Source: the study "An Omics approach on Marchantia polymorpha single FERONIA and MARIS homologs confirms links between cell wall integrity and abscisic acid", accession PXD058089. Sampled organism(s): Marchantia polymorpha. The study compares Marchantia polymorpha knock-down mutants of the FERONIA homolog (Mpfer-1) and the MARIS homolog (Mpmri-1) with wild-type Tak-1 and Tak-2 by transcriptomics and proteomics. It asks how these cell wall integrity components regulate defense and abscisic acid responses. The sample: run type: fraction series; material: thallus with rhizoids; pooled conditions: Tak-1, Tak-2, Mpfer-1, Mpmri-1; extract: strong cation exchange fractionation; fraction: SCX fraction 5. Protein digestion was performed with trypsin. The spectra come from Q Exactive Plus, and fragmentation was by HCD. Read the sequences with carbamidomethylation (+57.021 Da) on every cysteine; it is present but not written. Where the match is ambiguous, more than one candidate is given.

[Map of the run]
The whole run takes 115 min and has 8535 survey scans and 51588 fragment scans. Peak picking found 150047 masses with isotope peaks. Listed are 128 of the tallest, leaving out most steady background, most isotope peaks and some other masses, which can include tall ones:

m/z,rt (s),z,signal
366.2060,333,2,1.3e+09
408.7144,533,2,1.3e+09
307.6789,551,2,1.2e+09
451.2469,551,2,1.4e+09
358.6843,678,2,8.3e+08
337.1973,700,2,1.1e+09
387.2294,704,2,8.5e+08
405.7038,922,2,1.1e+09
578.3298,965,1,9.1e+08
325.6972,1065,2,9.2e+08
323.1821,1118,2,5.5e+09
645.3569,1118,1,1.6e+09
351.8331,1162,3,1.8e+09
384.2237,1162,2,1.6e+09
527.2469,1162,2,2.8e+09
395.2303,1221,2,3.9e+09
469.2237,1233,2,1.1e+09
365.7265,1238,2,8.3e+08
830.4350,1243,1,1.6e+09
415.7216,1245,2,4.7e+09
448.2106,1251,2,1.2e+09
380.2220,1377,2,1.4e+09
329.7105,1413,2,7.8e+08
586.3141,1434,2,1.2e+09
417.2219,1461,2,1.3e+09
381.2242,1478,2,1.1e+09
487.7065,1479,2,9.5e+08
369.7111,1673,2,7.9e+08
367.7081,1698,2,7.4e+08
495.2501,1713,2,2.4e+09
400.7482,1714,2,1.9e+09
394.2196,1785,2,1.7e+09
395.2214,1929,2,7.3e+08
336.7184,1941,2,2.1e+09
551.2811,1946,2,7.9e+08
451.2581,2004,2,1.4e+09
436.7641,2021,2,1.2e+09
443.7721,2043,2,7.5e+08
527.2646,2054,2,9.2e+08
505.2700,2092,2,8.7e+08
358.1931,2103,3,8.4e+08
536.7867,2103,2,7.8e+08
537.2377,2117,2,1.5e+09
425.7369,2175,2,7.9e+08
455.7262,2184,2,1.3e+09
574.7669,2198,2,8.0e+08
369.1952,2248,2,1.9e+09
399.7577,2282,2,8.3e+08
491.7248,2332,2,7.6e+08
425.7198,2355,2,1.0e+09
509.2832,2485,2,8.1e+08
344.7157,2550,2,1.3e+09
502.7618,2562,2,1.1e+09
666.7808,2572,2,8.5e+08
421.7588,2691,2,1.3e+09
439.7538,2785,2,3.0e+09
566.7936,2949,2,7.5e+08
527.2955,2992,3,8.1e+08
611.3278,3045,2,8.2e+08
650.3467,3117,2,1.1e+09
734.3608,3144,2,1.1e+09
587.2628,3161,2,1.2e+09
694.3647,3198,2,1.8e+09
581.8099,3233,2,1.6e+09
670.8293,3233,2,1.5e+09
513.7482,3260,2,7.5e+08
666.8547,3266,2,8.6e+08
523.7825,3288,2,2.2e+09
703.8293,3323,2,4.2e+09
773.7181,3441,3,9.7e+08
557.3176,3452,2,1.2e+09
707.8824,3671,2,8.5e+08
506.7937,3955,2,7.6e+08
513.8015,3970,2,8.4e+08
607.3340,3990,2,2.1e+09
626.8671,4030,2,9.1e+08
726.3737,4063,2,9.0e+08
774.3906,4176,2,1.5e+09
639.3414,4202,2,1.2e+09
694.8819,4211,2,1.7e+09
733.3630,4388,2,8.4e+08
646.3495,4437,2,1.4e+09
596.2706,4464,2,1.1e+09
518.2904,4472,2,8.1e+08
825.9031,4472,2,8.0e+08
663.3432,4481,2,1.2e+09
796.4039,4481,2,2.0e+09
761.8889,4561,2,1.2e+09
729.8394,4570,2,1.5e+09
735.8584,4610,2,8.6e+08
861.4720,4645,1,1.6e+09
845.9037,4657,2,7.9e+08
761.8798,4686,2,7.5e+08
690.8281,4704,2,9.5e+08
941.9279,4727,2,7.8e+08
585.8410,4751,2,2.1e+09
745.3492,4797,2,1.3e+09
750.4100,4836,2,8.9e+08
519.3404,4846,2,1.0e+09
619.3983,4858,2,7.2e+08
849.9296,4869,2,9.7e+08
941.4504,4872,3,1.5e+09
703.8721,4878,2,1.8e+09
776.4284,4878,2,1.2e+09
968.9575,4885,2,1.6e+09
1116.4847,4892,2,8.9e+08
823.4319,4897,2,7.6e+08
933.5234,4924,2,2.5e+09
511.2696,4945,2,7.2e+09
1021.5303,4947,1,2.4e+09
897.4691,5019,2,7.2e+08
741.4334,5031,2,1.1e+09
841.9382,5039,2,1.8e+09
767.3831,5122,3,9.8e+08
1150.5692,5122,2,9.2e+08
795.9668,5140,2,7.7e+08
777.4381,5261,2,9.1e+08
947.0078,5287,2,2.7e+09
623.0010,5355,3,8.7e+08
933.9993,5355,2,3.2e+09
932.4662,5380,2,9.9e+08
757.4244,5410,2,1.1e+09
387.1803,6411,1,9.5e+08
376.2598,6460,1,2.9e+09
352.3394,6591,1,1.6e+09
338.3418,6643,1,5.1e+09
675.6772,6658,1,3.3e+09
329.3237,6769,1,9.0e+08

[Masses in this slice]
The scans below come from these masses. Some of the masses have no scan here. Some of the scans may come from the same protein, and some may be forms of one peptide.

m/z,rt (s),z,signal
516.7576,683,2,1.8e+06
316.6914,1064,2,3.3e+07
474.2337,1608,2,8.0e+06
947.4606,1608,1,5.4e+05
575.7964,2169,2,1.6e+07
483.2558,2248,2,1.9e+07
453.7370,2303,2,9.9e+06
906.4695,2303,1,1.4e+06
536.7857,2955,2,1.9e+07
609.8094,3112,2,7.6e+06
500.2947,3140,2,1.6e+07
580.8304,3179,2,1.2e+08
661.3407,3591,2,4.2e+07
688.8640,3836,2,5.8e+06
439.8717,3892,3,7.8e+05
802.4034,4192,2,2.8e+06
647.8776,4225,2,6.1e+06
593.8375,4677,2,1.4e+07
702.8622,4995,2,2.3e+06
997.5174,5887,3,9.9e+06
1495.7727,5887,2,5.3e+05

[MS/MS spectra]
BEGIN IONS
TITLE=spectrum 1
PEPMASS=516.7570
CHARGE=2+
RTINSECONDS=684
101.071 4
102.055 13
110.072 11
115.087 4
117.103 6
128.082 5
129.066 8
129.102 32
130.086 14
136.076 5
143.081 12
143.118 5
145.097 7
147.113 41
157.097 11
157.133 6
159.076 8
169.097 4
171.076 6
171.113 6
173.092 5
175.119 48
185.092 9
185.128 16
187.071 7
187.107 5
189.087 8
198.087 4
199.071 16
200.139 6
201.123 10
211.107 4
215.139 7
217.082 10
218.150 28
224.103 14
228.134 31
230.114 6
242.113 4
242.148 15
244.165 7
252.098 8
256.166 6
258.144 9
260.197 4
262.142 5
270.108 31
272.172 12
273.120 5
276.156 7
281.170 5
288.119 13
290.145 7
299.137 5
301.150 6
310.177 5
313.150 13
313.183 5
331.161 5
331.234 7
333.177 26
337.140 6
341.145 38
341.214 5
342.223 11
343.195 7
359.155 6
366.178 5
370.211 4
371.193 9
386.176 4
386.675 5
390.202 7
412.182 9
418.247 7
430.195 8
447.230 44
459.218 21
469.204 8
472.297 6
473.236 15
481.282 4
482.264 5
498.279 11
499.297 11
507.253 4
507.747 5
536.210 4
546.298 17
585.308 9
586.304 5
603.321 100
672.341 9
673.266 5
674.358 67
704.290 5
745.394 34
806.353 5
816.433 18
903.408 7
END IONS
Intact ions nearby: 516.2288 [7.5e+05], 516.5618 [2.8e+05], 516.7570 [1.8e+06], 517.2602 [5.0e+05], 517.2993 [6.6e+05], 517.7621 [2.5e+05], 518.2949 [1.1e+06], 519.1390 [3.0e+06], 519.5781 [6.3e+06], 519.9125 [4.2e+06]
Assignment: ESAAAGVGQSR (prob. 0.99)
Protein: Selenoprotein O (AXG93_4776s1120, A0A176VSA8)
Fragment assignments: 175.12 [y1]; 447.23 [y4]; 546.30 [y5]; 603.32 [y6]; 674.36 [y7]; 745.39 [y8]; 816.43 [y9]; 217.08 [b2]; 288.12 [b3]; 359.16 [b4]; 430.20 [b5]; 585.31 [y6-H2O]; 199.07 [b2-H2O]; 270.11 [b3-H2O]; 341.15 [b4-H2O]; 412.18 [b5-H2O]; 469.20 [b6-H2O]; 102.06 [a1]; 189.09 [a2]; 331.16 [a4]; 507.75 [parent-H2O²⁺]; 115.09 [internal AA-CO]; 129.07 [internal AG]; 129.10 [internal GV-CO]; 143.08 [internal AA]; 157.10 [internal GV]; 159.08 [internal SA]; 228.13 [internal AGV]; 230.11 [internal SAA]; 273.12 [internal GQS]; 301.15 [internal SAAA]; 101.07 [immonium Q]

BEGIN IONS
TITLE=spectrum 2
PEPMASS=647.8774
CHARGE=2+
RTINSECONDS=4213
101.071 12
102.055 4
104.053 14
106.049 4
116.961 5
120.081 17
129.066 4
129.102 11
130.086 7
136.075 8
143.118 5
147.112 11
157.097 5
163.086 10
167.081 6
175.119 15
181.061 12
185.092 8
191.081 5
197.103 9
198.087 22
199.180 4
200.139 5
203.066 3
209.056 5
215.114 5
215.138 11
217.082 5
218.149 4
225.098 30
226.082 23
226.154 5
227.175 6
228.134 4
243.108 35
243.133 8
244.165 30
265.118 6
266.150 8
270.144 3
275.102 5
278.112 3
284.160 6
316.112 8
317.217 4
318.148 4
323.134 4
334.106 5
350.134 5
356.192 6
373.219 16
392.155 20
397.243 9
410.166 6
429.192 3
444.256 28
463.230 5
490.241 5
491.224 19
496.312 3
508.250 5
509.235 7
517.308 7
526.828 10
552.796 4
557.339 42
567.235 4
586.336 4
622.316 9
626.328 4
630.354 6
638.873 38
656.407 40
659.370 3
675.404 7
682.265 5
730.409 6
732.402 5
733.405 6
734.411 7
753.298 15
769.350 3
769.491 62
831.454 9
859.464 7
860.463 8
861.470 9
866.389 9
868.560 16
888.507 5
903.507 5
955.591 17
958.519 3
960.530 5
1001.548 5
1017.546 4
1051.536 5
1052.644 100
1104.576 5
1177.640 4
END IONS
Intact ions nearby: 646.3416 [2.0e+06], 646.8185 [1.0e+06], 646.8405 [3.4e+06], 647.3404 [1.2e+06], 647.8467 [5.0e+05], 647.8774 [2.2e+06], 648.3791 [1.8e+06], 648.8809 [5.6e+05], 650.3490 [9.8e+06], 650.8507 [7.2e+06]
Assignment: QNPSVLVLAPTR (prob. 0.99)
Protein: RNA helicase (AXG93_1200s1790, A0A176WJI7)
Fragment assignments: 175.12 [y1]; 373.22 [y3]; 444.26 [y4]; 557.34 [y5]; 656.41 [y6]; 769.49 [y7]; 868.56 [y8]; 955.59 [y9]; 1052.64 [y10]; 526.83 [y10²⁺]; 243.11 [b2]; 356.19 [y3-NH3]; 225.10 [b2-H2O]; 226.08 [b2-NH3]; 323.13 [b3-NH3]; 410.17 [b4-NH3]; 508.25 [b5-H2O]; 509.24 [b5-NH3]; 622.32 [b6-NH3]; 101.07 [a1]; 215.11 [a2]; 638.87 [parent-H2O²⁺]; 157.10 [internal PS-CO]; 167.08 [internal PS-H2O]; 185.09 [internal PS]; 266.15 [internal PSV-H2O]; 270.14 [internal APT]; 284.16 [internal PSV]; 397.24 [internal PSVL]; 496.31 [internal PSVLV]

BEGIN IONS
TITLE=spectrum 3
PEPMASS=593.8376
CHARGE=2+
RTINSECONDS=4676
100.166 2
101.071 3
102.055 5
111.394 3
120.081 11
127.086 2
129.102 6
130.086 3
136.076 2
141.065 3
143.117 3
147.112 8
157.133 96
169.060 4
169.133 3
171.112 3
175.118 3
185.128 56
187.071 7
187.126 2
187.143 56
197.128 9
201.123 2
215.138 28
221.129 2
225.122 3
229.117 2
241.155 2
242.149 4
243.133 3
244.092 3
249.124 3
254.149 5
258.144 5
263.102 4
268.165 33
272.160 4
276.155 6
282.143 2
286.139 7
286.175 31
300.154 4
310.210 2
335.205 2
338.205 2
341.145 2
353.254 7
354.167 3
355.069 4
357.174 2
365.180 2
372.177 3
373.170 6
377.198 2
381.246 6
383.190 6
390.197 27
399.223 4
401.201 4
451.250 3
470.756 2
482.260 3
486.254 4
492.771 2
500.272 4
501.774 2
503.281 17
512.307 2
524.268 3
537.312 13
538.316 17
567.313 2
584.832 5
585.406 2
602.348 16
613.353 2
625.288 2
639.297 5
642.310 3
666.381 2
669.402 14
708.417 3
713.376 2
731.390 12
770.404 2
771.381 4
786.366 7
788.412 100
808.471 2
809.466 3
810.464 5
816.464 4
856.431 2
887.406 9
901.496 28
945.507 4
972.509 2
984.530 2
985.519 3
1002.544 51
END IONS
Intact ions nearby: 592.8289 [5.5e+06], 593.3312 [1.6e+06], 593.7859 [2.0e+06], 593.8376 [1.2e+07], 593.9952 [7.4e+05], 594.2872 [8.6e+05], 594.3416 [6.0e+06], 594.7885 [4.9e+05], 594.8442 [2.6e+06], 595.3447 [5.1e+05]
Assignment: AITLGEVLNEK (prob. 0.99)
Protein: Selenoprotein O (AXG93_4776s1120, A0A176VSA8)
Fragment assignments: 147.11 [y1]; 276.16 [y2]; 390.20 [y3]; 503.28 [y4]; 602.35 [y5]; 731.39 [y6]; 788.41 [y7]; 901.50 [y8]; 451.25 [y8²⁺]; 1002.54 [y9]; 501.77 [y9²⁺]; 185.13 [b2]; 286.18 [b3]; 129.10 [y1-H2O]; 130.09 [y1-NH3]; 258.14 [y2-H2O]; 373.17 [y3-NH3]; 486.25 [y4-NH3]; 713.38 [y6-H2O]; 770.40 [y7-H2O]; 771.38 [y7-NH3]; 984.53 [y9-H2O]; 985.52 [y9-NH3]; 492.77 [y9-H2O²⁺]; 268.17 [b3-H2O]; 381.25 [b4-H2O]; 567.31 [b6-H2O]; 666.38 [b7-H2O]; 157.13 [a2]; 584.83 [parent-H2O²⁺]; 143.12 [internal LG-CO]; 171.11 [internal LG]; 187.14 [internal IT-CO]; 197.13 [internal IT-H2O]; 201.12 [internal EV-CO]; 215.14 [internal IT]; 229.12 [internal EV]; 244.09 [internal NE]; 254.15 [internal TLG-H2O]; 272.16 [internal TLG]; 286.14 [internal GEV]; 357.17 [internal LNE]; 399.22 [internal LGEV]; 102.06 [immonium E]
Probably mixed in: EGITFDFTEK, charge 2, m/z 593.79; its peaks: 187.07 [b2]; 300.15 [b3]; 401.20 [b4]; 524.27 [y4]; 639.30 [y5]; 786.37 [y6]; 887.41 [y7]

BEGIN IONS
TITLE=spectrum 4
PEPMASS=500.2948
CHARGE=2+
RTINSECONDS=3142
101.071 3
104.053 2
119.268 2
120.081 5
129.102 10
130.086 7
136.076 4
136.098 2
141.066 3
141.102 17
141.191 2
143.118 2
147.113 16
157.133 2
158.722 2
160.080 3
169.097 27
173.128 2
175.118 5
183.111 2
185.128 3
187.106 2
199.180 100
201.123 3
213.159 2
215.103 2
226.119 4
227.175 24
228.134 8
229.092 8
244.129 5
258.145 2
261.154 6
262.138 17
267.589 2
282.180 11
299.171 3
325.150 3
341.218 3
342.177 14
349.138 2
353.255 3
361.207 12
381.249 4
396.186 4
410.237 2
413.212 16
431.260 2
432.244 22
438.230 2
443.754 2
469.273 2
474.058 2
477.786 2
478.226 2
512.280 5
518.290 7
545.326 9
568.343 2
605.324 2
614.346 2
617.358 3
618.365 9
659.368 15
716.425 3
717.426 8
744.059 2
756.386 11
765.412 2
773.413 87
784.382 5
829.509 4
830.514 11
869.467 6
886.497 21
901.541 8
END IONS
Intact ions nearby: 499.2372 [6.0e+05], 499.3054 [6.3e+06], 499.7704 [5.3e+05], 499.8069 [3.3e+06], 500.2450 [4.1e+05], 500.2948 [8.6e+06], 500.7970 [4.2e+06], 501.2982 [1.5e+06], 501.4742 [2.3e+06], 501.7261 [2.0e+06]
Assignment: LLNNLAVDK (prob. 0.99)
Protein: Selenoprotein O (AXG93_4776s1120, A0A176VSA8)
Fragment assignments: 147.11 [y1]; 262.14 [y2]; 361.21 [y3]; 432.24 [y4]; 545.33 [y5]; 659.37 [y6]; 773.41 [y7]; 886.50 [y8]; 443.75 [y8²⁺]; 227.18 [b2]; 341.22 [b3]; 568.34 [b5]; 129.10 [y1-H2O]; 130.09 [y1-NH3]; 244.13 [y2-H2O]; 756.39 [y7-NH3]; 869.47 [y8-NH3]; 438.23 [b4-NH3]; 199.18 [a2]; 157.13 [internal LA-CO]; 185.13 [internal LA]; 187.11 [internal VD-CO]; 215.10 [internal VD]; 228.13 [internal LN]; 229.09 [internal NN]; 299.17 [internal NLA]; 342.18 [internal LNN]; 413.21 [internal NNLA]

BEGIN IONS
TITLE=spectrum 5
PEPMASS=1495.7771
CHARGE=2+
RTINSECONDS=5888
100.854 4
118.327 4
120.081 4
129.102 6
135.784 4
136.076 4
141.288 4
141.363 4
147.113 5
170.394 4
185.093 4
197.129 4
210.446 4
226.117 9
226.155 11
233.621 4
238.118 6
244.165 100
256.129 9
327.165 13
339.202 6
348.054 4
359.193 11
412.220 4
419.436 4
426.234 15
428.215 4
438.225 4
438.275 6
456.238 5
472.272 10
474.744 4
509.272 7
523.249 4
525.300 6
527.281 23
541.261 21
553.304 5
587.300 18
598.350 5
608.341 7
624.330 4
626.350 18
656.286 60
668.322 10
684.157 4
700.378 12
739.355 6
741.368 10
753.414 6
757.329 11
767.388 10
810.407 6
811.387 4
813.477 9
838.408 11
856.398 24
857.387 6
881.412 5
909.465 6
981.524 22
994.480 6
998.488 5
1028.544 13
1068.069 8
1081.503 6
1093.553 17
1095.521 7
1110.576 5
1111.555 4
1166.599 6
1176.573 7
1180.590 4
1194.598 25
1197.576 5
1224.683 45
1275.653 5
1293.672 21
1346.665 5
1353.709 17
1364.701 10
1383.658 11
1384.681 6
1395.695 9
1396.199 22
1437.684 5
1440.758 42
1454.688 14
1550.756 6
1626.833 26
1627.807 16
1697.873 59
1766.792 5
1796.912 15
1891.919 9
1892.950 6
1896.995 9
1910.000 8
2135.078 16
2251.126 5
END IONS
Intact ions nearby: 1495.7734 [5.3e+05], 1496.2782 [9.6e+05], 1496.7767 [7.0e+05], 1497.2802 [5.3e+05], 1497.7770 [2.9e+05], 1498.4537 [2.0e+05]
Assignment: VTPSAAVDDPQLVAWSEPVSQILDLDPK (prob. 0.99)
Protein: Selenoprotein O (AXG93_4776s1120, A0A176VSA8)
Fragment assignments: 147.11 [y1]; 244.17 [y2]; 359.19 [y3]; 472.27 [y4]; 587.30 [y5]; 700.38 [y6]; 813.48 [y7]; 1028.54 [y9]; 1224.68 [y11]; 1353.71 [y12]; 1440.76 [y13]; 1626.83 [y14]; 1697.87 [y15]; 1796.91 [y16]; 1910.00 [y17]; 1068.07 [y19²⁺]; 1395.70 [y26²⁺]; 456.24 [b5]; 527.28 [b6]; 626.35 [b7]; 741.37 [b8]; 856.40 [b9]; 1081.50 [b11]; 1194.60 [b12]; 1293.67 [b13]; 1364.70 [b14]; 1550.76 [b15]; 129.10 [y1-H2O]; 226.16 [y2-H2O]; 509.27 [b6-H2O]; 608.34 [b7-H2O]; 838.41 [b9-H2O]; 1176.57 [b12-H2O]; 1275.65 [b13-H2O]; 598.35 [a7]; 1166.60 [a12]; 185.09 [internal PS]; 197.13 [internal PV]; 226.12 [internal PQ]; 238.12 [internal PSA-H2O]; 256.13 [internal PSA]; 327.17 [internal PSAA]; 339.20 [internal PQL]; 412.22 [internal PVSQ]; 426.23 [internal PSAAV]; 525.30 [internal PVSQI]; 541.26 [internal PSAAVD]; 1396.20 [y26²⁺ 13C]

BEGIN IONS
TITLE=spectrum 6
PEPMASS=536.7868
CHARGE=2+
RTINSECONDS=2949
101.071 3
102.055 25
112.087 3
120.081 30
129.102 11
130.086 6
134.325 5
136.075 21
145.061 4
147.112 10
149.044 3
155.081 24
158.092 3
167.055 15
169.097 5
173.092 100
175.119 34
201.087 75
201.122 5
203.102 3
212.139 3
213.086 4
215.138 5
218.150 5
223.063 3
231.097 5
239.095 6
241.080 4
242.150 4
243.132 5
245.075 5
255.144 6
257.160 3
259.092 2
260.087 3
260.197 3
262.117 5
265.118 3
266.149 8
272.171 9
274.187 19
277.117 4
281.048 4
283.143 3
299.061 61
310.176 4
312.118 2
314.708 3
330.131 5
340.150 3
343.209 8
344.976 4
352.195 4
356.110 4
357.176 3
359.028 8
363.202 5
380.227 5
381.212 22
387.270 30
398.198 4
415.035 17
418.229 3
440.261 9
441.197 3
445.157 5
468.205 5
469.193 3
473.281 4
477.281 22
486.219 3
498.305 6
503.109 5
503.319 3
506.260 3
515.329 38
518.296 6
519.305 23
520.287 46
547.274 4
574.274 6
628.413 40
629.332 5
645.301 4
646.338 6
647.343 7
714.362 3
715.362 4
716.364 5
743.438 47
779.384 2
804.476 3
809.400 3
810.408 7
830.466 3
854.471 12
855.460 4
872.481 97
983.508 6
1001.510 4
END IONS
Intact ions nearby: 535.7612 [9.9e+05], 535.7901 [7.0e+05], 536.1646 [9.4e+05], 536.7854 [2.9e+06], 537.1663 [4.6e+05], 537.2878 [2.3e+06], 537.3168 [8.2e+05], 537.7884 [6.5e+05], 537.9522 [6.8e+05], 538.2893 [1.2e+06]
Assignment: AEEDLQIVR (prob. 0.99)
Protein: Selenoprotein O (AXG93_4776s1120, A0A176VSA8)
Fragment assignments: 175.12 [y1]; 274.19 [y2]; 387.27 [y3]; 515.33 [y4]; 628.41 [y5]; 314.71 [y5²⁺]; 743.44 [y6]; 872.48 [y7]; 201.09 [b2]; 330.13 [b3]; 445.16 [b4]; 158.09 [y1-NH3]; 257.16 [y2-NH3]; 498.31 [y4-NH3]; 854.47 [y7-H2O]; 855.46 [y7-NH3]; 983.51 [y8-H2O]; 312.12 [b3-H2O]; 173.09 [a2]; 231.10 [internal EE-CO]; 241.08 [internal EE-H2O]; 242.15 [internal LQ]; 245.08 [internal ED]; 259.09 [internal EE]; 357.18 [internal DLQ]; 486.22 [internal EDLQ]; 101.07 [immonium Q]; 102.06 [immonium E]; 112.09 [immonium R-NH3]

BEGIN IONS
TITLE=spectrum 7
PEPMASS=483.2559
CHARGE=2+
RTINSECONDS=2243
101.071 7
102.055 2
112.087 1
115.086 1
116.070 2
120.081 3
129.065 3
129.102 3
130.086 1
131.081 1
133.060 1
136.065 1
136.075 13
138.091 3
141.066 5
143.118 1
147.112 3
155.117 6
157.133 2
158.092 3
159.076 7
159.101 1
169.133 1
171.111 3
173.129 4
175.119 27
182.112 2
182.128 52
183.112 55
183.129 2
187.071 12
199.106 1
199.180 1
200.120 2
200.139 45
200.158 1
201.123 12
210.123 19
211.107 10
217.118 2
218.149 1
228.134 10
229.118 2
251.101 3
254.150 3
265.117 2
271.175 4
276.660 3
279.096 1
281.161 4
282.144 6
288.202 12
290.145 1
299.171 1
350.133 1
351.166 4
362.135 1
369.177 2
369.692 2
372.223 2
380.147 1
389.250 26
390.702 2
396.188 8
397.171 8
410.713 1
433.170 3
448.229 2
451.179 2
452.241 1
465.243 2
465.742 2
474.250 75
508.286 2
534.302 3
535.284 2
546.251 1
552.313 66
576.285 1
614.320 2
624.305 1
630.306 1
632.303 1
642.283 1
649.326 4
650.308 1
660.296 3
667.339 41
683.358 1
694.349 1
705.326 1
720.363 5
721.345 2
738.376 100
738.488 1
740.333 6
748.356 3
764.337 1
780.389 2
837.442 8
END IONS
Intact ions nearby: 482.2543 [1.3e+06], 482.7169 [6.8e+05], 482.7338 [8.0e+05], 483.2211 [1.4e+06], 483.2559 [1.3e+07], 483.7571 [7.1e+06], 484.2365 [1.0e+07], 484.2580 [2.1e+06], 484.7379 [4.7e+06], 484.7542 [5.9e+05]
Assignment: QVADYTIR (prob. 0.99)
Protein: Selenoprotein O (AXG93_4776s1120, A0A176VSA8)
Fragment assignments: 175.12 [y1]; 288.20 [y2]; 389.25 [y3]; 552.31 [y4]; 276.66 [y4²⁺]; 667.34 [y5]; 738.38 [y6]; 369.69 [y6²⁺]; 837.44 [y7]; 228.13 [b2]; 299.17 [b3]; 158.09 [y1-NH3]; 372.22 [y3-NH3]; 534.30 [y4-H2O]; 535.28 [y4-NH3]; 649.33 [y5-H2O]; 650.31 [y5-NH3]; 720.36 [y6-H2O]; 721.35 [y6-NH3]; 410.71 [y7-NH3²⁺]; 210.12 [b2-H2O]; 211.11 [b2-NH3]; 281.16 [b3-H2O]; 282.14 [b3-NH3]; 396.19 [b4-H2O]; 397.17 [b4-NH3]; 660.30 [b6-H2O]; 101.07 [a1]; 200.14 [a2]; 271.18 [a3]; 474.25 [parent-H2O²⁺]; 143.12 [internal VA-CO]; 159.08 [internal AD-CO]; 171.11 [internal VA]; 187.07 [internal AD]; 251.10 [internal DY-CO]; 265.12 [internal YT]; 279.10 [internal DY]; 350.13 [internal ADY]; 362.14 [internal DYT-H2O]; 380.15 [internal DYT]; 451.18 [internal ADYT]; 112.09 [immonium R-NH3]; 136.08 [immonium Y]

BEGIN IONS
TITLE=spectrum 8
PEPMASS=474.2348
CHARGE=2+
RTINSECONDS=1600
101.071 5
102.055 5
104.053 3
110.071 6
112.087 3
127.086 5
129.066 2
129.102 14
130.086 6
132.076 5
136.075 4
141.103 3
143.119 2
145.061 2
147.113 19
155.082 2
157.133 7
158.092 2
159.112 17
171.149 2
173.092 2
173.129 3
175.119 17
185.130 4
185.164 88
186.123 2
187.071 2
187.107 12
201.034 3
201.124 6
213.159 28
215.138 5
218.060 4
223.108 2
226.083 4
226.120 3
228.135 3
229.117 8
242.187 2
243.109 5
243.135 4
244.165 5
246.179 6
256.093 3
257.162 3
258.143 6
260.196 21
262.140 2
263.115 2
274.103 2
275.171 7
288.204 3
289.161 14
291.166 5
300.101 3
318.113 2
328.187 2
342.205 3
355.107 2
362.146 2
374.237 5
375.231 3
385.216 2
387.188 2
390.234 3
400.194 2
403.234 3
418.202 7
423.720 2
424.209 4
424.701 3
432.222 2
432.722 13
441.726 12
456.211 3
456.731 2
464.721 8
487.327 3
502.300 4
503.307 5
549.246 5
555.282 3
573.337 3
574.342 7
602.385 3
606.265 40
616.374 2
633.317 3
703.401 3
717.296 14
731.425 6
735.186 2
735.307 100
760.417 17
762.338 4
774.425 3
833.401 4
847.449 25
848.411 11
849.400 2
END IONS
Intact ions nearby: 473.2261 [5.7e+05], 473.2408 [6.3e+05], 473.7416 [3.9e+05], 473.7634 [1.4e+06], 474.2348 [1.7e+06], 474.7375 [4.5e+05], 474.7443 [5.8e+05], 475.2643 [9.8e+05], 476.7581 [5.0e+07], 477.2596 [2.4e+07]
Assignment: VIEGMEGGR (prob. 0.99)
Protein: PCI domain-containing protein (AXG93_1923s1850, A0A176VCI3)
Fragment assignments: 175.12 [y1]; 289.16 [y3]; 418.20 [y4]; 549.25 [y5]; 606.27 [y6]; 735.31 [y7]; 424.70 [y8²⁺]; 213.16 [b2]; 342.21 [b3]; 158.09 [y1-NH3]; 400.19 [y4-H2O]; 717.30 [y7-H2O]; 185.16 [a2]; 187.07 [internal EG]; 215.14 [internal IE-CO]; 243.14 [internal IE]; 300.10 [internal EGM-H2O]; 318.11 [internal EGM]; 102.06 [immonium E]; 104.05 [immonium M]; 112.09 [immonium R-NH3]

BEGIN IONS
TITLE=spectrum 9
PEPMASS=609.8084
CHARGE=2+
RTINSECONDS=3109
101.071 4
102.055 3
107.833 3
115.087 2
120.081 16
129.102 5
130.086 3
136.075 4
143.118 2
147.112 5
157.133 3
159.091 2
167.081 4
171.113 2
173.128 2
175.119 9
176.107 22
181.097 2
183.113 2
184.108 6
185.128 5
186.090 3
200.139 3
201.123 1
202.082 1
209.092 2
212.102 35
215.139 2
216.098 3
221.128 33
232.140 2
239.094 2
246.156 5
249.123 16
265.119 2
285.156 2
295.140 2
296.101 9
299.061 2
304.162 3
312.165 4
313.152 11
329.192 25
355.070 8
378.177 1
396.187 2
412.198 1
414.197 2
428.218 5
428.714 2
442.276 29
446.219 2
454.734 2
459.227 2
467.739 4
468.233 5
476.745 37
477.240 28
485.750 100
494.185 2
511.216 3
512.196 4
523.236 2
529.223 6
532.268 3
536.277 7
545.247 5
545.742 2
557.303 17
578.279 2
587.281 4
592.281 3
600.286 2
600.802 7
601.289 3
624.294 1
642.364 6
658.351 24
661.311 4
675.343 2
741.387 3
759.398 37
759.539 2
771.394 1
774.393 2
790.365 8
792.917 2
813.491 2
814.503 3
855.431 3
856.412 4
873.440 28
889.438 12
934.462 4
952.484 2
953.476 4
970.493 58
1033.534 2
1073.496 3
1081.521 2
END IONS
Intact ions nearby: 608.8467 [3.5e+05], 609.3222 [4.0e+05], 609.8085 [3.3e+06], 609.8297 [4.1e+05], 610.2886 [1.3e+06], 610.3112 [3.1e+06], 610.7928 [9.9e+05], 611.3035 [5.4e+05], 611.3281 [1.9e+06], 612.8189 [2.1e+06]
Assignment: FTPNTTDLPGR (prob. 0.99)
Protein: Selenoprotein O (AXG93_4776s1120, A0A176VSA8)
Fragment assignments: 175.12 [y1]; 232.14 [y2]; 329.19 [y3]; 442.28 [y4]; 557.30 [y5]; 658.35 [y6]; 759.40 [y7]; 873.44 [y8]; 970.49 [y9]; 485.75 [y9²⁺]; 536.28 [y10²⁺]; 249.12 [b2]; 312.17 [y3-NH3]; 741.39 [y7-H2O]; 855.43 [y8-H2O]; 856.41 [y8-NH3]; 428.22 [y8-H2O²⁺]; 428.71 [y8-NH3²⁺]; 952.48 [y9-H2O]; 476.75 [y9-H2O²⁺]; 477.24 [y9-NH3²⁺]; 221.13 [a2]; 600.80 [parent-H2O²⁺]; 601.29 [parent-NH3²⁺]; 184.11 [internal PN-CO]; 212.10 [internal PN]; 216.10 [internal NT]; 295.14 [internal TPN-H2O]; 313.15 [internal TPN]; 414.20 [internal TPNT]; 529.22 [internal PNTTD]; 120.08 [immonium F]

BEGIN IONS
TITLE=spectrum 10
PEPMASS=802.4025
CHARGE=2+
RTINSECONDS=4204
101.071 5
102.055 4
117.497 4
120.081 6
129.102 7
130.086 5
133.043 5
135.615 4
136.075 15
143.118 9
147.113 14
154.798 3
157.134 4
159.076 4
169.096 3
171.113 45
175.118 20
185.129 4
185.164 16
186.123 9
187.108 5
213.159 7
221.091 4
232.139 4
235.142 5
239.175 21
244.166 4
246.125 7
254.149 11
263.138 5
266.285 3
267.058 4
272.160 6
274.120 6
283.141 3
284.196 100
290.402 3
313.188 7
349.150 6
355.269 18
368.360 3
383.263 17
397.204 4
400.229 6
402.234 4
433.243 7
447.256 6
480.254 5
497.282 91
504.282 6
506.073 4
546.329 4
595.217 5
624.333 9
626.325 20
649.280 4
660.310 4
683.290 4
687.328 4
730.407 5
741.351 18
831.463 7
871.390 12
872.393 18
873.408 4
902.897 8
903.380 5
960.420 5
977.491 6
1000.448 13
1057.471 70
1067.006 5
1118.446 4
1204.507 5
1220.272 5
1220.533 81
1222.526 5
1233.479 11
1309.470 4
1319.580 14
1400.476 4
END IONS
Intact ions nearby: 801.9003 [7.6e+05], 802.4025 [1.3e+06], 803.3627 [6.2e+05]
Assignment: no reliable match

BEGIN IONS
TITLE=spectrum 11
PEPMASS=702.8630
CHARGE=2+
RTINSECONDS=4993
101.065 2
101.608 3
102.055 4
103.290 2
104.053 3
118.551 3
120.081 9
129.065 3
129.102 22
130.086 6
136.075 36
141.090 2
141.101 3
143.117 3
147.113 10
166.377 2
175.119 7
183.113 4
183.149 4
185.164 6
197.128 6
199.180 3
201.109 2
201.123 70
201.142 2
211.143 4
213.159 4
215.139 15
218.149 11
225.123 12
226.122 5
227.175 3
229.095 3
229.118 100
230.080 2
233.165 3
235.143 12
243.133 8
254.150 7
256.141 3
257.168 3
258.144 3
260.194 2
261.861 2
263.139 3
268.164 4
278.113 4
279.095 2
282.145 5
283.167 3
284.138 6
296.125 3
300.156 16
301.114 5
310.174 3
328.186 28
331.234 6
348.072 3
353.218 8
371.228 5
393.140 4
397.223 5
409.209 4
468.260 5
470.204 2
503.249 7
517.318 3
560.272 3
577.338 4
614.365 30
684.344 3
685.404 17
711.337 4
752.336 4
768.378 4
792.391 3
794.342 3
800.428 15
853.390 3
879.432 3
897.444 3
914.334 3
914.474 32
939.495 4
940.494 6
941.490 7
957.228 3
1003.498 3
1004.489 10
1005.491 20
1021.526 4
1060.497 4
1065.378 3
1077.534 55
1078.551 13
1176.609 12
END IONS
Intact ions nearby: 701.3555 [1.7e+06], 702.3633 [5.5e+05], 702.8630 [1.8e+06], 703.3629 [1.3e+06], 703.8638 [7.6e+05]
Assignment: DLVYNDAPWLAK (prob. 0.99)
Protein: RING-type domain-containing protein (Mp_5g01480, A0AAF6BDT6)
Fragment assignments: 147.11 [y1]; 218.15 [y2]; 331.23 [y3]; 517.32 [y4]; 614.37 [y5]; 685.40 [y6]; 800.43 [y7]; 914.47 [y8]; 1077.53 [y9]; 1176.61 [y10]; 229.12 [b2]; 328.19 [b3]; 129.10 [y1-H2O]; 130.09 [y1-NH3]; 897.44 [y8-NH3]; 310.17 [b3-H2O]; 201.12 [a2]; 185.16 [internal LV-CO]; 213.16 [internal LV]; 235.14 [internal VY-CO]; 263.14 [internal VY]; 278.11 [internal YN]; 284.14 [internal PW]; 301.11 [internal NDA]; 393.14 [internal YND]; 397.22 [internal PWL]; 468.26 [internal APWL]; 470.20 [internal DAPW]; 136.08 [immonium Y]

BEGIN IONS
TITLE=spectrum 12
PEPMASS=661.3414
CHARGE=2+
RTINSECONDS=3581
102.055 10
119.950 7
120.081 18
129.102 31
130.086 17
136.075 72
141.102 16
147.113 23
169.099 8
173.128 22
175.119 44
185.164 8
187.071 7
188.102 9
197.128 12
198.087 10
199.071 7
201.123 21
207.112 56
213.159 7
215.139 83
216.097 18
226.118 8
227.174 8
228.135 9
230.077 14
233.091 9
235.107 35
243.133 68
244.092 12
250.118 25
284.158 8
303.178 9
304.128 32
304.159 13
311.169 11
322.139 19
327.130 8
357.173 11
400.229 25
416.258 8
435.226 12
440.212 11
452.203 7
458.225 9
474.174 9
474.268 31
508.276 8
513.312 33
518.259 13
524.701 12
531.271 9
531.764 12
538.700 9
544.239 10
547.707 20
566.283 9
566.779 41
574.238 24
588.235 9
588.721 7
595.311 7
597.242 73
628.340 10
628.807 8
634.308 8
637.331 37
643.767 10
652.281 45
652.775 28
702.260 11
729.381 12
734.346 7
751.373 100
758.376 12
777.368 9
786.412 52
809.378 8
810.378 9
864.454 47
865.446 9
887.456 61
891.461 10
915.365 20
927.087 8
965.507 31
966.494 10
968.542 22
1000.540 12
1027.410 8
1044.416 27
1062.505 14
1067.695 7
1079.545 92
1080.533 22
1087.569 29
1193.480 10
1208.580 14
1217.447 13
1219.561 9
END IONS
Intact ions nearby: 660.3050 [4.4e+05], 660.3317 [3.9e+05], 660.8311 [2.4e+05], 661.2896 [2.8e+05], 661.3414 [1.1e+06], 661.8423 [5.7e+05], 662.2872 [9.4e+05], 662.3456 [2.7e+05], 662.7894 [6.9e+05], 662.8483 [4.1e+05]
Assignment: AYSLTGTDLPQR (prob. 0.99)
Protein: RING-type domain-containing protein (Mp_5g01480, A0AAF6BDT6)
Fragment assignments: 175.12 [y1]; 303.18 [y2]; 400.23 [y3]; 513.31 [y4]; 628.34 [y5]; 729.38 [y6]; 786.41 [y7]; 887.46 [y8]; 1000.54 [y9]; 1087.57 [y10]; 235.11 [b2]; 322.14 [b3]; 435.23 [b4]; 304.13 [b3-H2O]; 518.26 [b5-H2O]; 207.11 [a2]; 136.08 [immonium Y]
Probably mixed in: LENTLNYGLER, charge 2, m/z 661.34; its peaks: 243.13 [b2]; 304.16 [y2]; 357.17 [b3]; 458.23 [b4]; 474.27 [y4]; 637.33 [y5]; 751.37 [y6]; 864.45 [y7]; 965.51 [y8]; 1079.55 [y9]; 1208.58 [y10]

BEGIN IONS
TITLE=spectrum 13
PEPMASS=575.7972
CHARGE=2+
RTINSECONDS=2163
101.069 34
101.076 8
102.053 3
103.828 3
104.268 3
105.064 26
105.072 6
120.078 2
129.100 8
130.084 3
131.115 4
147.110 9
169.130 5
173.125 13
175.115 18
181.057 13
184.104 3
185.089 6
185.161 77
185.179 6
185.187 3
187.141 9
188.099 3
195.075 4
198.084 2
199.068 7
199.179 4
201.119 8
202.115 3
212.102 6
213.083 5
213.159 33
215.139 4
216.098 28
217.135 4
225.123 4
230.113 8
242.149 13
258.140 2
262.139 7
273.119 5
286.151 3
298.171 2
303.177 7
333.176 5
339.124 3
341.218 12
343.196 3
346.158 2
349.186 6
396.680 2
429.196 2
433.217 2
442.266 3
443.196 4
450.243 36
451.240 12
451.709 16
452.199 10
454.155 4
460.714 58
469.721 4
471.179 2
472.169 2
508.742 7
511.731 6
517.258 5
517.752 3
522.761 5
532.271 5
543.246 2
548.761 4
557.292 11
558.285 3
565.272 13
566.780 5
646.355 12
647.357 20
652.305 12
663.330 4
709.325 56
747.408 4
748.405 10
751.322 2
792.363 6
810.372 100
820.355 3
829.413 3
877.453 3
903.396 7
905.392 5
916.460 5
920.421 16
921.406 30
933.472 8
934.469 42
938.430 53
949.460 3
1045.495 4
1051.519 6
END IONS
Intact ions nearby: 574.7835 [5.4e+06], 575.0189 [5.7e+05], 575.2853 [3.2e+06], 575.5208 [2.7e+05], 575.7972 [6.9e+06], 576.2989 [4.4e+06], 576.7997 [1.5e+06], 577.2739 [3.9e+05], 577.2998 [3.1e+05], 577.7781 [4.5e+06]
Assignment: VLQTGSDFQR (prob. 0.99)
Protein: PCI domain-containing protein (AXG93_1923s1850, A0A176VCI3)
Fragment assignments: 303.18 [y2]; 450.24 [y3]; 565.27 [y4]; 652.31 [y5]; 709.33 [y6]; 810.37 [y7]; 938.43 [y8]; 469.72 [y8²⁺]; 1051.52 [y9]; 213.16 [b2]; 341.22 [b3]; 442.27 [b4]; 286.15 [y2-NH3]; 433.22 [y3-NH3]; 346.16 [y6-H2O²⁺]; 792.36 [y7-H2O]; 396.68 [y7-H2O²⁺]; 920.42 [y8-H2O]; 921.41 [y8-NH3]; 460.71 [y8-H2O²⁺]; 517.26 [y9-H2O²⁺]; 517.75 [y9-NH3²⁺]; 212.10 [internal QT-H2O]; 230.11 [internal QT]; 242.15 [internal LQ]; 343.20 [internal LQT]; 120.08 [immonium F]

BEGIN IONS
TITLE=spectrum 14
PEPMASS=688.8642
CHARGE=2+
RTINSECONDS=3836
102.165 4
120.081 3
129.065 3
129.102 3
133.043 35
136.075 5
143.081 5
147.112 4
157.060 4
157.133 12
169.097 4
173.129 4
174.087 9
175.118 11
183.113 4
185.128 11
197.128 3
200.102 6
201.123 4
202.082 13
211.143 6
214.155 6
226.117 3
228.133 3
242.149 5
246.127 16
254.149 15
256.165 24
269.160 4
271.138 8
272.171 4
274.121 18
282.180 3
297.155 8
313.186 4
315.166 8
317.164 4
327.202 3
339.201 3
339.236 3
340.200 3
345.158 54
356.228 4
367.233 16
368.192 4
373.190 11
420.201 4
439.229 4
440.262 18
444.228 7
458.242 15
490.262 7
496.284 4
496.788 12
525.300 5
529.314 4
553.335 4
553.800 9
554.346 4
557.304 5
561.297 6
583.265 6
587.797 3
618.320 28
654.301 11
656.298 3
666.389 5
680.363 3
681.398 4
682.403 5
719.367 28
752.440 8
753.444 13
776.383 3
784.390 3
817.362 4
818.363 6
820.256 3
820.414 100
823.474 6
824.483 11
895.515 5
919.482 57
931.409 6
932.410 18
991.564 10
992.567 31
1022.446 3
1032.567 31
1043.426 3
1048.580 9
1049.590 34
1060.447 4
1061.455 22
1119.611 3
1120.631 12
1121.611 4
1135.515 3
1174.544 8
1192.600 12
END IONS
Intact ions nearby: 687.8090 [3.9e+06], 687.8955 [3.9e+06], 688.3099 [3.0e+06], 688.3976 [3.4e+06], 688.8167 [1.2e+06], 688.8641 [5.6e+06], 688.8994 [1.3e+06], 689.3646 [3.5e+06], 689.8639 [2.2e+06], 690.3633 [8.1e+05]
Assignment: ALCLVTTGASVER (prob. 0.99)
Protein: Selenoprotein O (AXG93_4776s1120, A0A176VSA8)
Fragment assignments: 175.12 [y1]; 490.26 [y4]; 561.30 [y5]; 618.32 [y6]; 719.37 [y7]; 820.41 [y8]; 919.48 [y9]; 1032.57 [y10]; 1192.60 [y11]; 185.13 [b2]; 345.16 [b3]; 458.24 [b4]; 587.80 [y11-H2O²⁺]; 157.13 [a2]; 317.16 [a3]; 315.17 [internal GASV]; 373.19 [internal CLV]; 133.04 [immonium C(cam)]
Probably mixed in: AALAGPAAAQIPAPR, charge 2, m/z 687.90; its peaks: 143.08 [b2]; 256.17 [b3]; 272.17 [y2]; 327.20 [b4]; 440.26 [y4]; 681.40 [y6]; 752.44 [y7]; 823.47 [y8]; 991.56 [y10]; 1048.58 [y11]

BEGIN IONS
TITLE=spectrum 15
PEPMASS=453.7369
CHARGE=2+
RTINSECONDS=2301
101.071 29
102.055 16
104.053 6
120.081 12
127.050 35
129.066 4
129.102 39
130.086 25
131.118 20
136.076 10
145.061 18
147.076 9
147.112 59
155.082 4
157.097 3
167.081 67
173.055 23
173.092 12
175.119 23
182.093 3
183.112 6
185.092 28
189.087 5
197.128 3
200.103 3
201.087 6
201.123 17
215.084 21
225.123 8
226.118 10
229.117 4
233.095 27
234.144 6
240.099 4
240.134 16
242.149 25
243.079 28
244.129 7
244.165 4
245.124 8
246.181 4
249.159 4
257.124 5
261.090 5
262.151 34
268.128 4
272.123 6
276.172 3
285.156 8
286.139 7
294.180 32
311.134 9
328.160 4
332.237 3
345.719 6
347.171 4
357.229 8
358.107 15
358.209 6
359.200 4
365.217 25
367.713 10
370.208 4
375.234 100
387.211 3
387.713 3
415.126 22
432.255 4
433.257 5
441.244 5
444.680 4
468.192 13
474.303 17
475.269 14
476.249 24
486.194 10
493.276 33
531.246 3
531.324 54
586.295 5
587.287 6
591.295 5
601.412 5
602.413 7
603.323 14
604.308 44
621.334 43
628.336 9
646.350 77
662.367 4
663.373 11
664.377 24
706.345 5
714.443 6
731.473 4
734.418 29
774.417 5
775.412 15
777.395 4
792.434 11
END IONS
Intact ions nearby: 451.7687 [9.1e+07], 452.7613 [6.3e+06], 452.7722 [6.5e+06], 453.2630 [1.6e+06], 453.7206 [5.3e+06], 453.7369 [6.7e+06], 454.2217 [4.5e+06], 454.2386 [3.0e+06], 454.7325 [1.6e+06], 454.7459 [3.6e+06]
Assignment: GDLQQAFK (prob. 0.99)
Protein: PCI domain-containing protein (AXG93_1923s1850, A0A176VCI3)
Fragment assignments: 147.11 [y1]; 294.18 [y2]; 365.22 [y3]; 493.28 [y4]; 621.33 [y5]; 734.42 [y6]; 367.71 [y6²⁺]; 173.06 [b2]; 286.14 [b3]; 129.10 [y1-H2O]; 130.09 [y1-NH3]; 276.17 [y2-H2O]; 475.27 [y4-H2O]; 476.25 [y4-NH3]; 604.31 [y5-NH3]; 359.20 [y6-NH3²⁺]; 268.13 [b3-H2O]; 145.06 [a2]; 328.16 [internal QQA]; 347.17 [internal QAF]; 370.21 [internal LQQ]; 441.24 [internal LQQA]; 101.07 [immonium Q]; 120.08 [immonium F]

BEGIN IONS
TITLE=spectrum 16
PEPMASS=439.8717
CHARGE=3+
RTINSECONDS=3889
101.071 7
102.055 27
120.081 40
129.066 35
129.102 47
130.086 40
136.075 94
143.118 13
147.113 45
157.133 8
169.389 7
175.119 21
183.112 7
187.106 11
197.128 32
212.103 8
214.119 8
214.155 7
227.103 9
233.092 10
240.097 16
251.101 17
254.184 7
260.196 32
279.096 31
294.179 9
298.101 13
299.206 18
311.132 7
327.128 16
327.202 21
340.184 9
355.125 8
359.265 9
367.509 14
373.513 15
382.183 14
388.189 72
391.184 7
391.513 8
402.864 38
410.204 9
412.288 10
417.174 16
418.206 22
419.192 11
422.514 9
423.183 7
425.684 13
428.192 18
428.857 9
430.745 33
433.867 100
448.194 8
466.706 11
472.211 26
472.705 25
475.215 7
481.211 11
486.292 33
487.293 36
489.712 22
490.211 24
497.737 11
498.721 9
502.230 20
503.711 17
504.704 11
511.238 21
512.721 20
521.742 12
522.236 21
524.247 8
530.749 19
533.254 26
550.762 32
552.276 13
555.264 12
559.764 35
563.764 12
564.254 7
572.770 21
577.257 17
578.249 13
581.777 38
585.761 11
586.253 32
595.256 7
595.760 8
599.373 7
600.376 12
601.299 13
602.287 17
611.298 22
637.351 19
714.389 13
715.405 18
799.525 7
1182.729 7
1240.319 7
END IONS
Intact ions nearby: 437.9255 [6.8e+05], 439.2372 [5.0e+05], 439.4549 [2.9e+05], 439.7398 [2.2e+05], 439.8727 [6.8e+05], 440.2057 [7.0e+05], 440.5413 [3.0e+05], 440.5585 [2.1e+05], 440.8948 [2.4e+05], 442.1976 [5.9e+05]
Assignment: no confident match

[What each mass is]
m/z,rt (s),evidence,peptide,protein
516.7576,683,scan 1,ESAAAGVGQSR,Selenoprotein O (A0A176VSA8)
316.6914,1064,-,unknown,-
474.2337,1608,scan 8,VIEGMEGGR,PCI domain-containing protein (A0A176VCI3)
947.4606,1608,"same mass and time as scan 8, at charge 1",VIEGMEGGR,PCI domain-containing protein (A0A176VCI3)
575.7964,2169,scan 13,VLQTGSDFQR,PCI domain-containing protein (A0A176VCI3)
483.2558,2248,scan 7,QVADYTIR,Selenoprotein O (A0A176VSA8)
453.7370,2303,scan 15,GDLQQAFK,PCI domain-containing protein (A0A176VCI3)
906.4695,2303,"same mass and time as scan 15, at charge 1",GDLQQAFK,PCI domain-containing protein (A0A176VCI3)
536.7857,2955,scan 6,AEEDLQIVR,Selenoprotein O (A0A176VSA8)
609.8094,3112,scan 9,FTPNTTDLPGR,Selenoprotein O (A0A176VSA8)
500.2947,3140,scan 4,LLNNLAVDK,Selenoprotein O (A0A176VSA8)
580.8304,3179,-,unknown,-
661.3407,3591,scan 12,AYSLTGTDLPQR,RING-type domain-containing protein (A0AAF6BDT6)
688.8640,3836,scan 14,ALCLVTTGASVER,Selenoprotein O (A0A176VSA8)
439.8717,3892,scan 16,unknown,-
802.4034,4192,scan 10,unknown,-
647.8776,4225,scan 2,QNPSVLVLAPTR,RNA helicase (A0A176WJI7)
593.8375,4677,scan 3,AITLGEVLNEK,Selenoprotein O (A0A176VSA8)
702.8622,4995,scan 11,DLVYNDAPWLAK,RING-type domain-containing protein (A0AAF6BDT6)
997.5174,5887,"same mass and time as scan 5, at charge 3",VTPSAAVDDPQLVAWSEPVSQILDLDPK,Selenoprotein O (A0A176VSA8)
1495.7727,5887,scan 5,VTPSAAVDDPQLVAWSEPVSQILDLDPK,Selenoprotein O (A0A176VSA8)

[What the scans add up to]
- Scans 1, 3, 4, 5, 6, 7, 9 and 14: 8 peptides of Selenoprotein O (AXG93_4776s1120, A0A176VSA8). These scans cover residues 98-108, 165-192, 236-246, 295-307, 343-359, 452-462 and 531-539 of its 676 residues.
- Scans 8, 13 and 15: 3 peptides of PCI domain-containing protein (AXG93_1923s1850, A0A176VCI3). These scans cover residues 2-10, 164-171 and 419-428 of its 469 residues.
- Scans 11 and 12: 2 peptides of RING-type domain-containing protein (Mp_5g01480, A0AAF6BDT6). These scans cover residues 2797-2808 and 2995-3006 of its 4857 residues.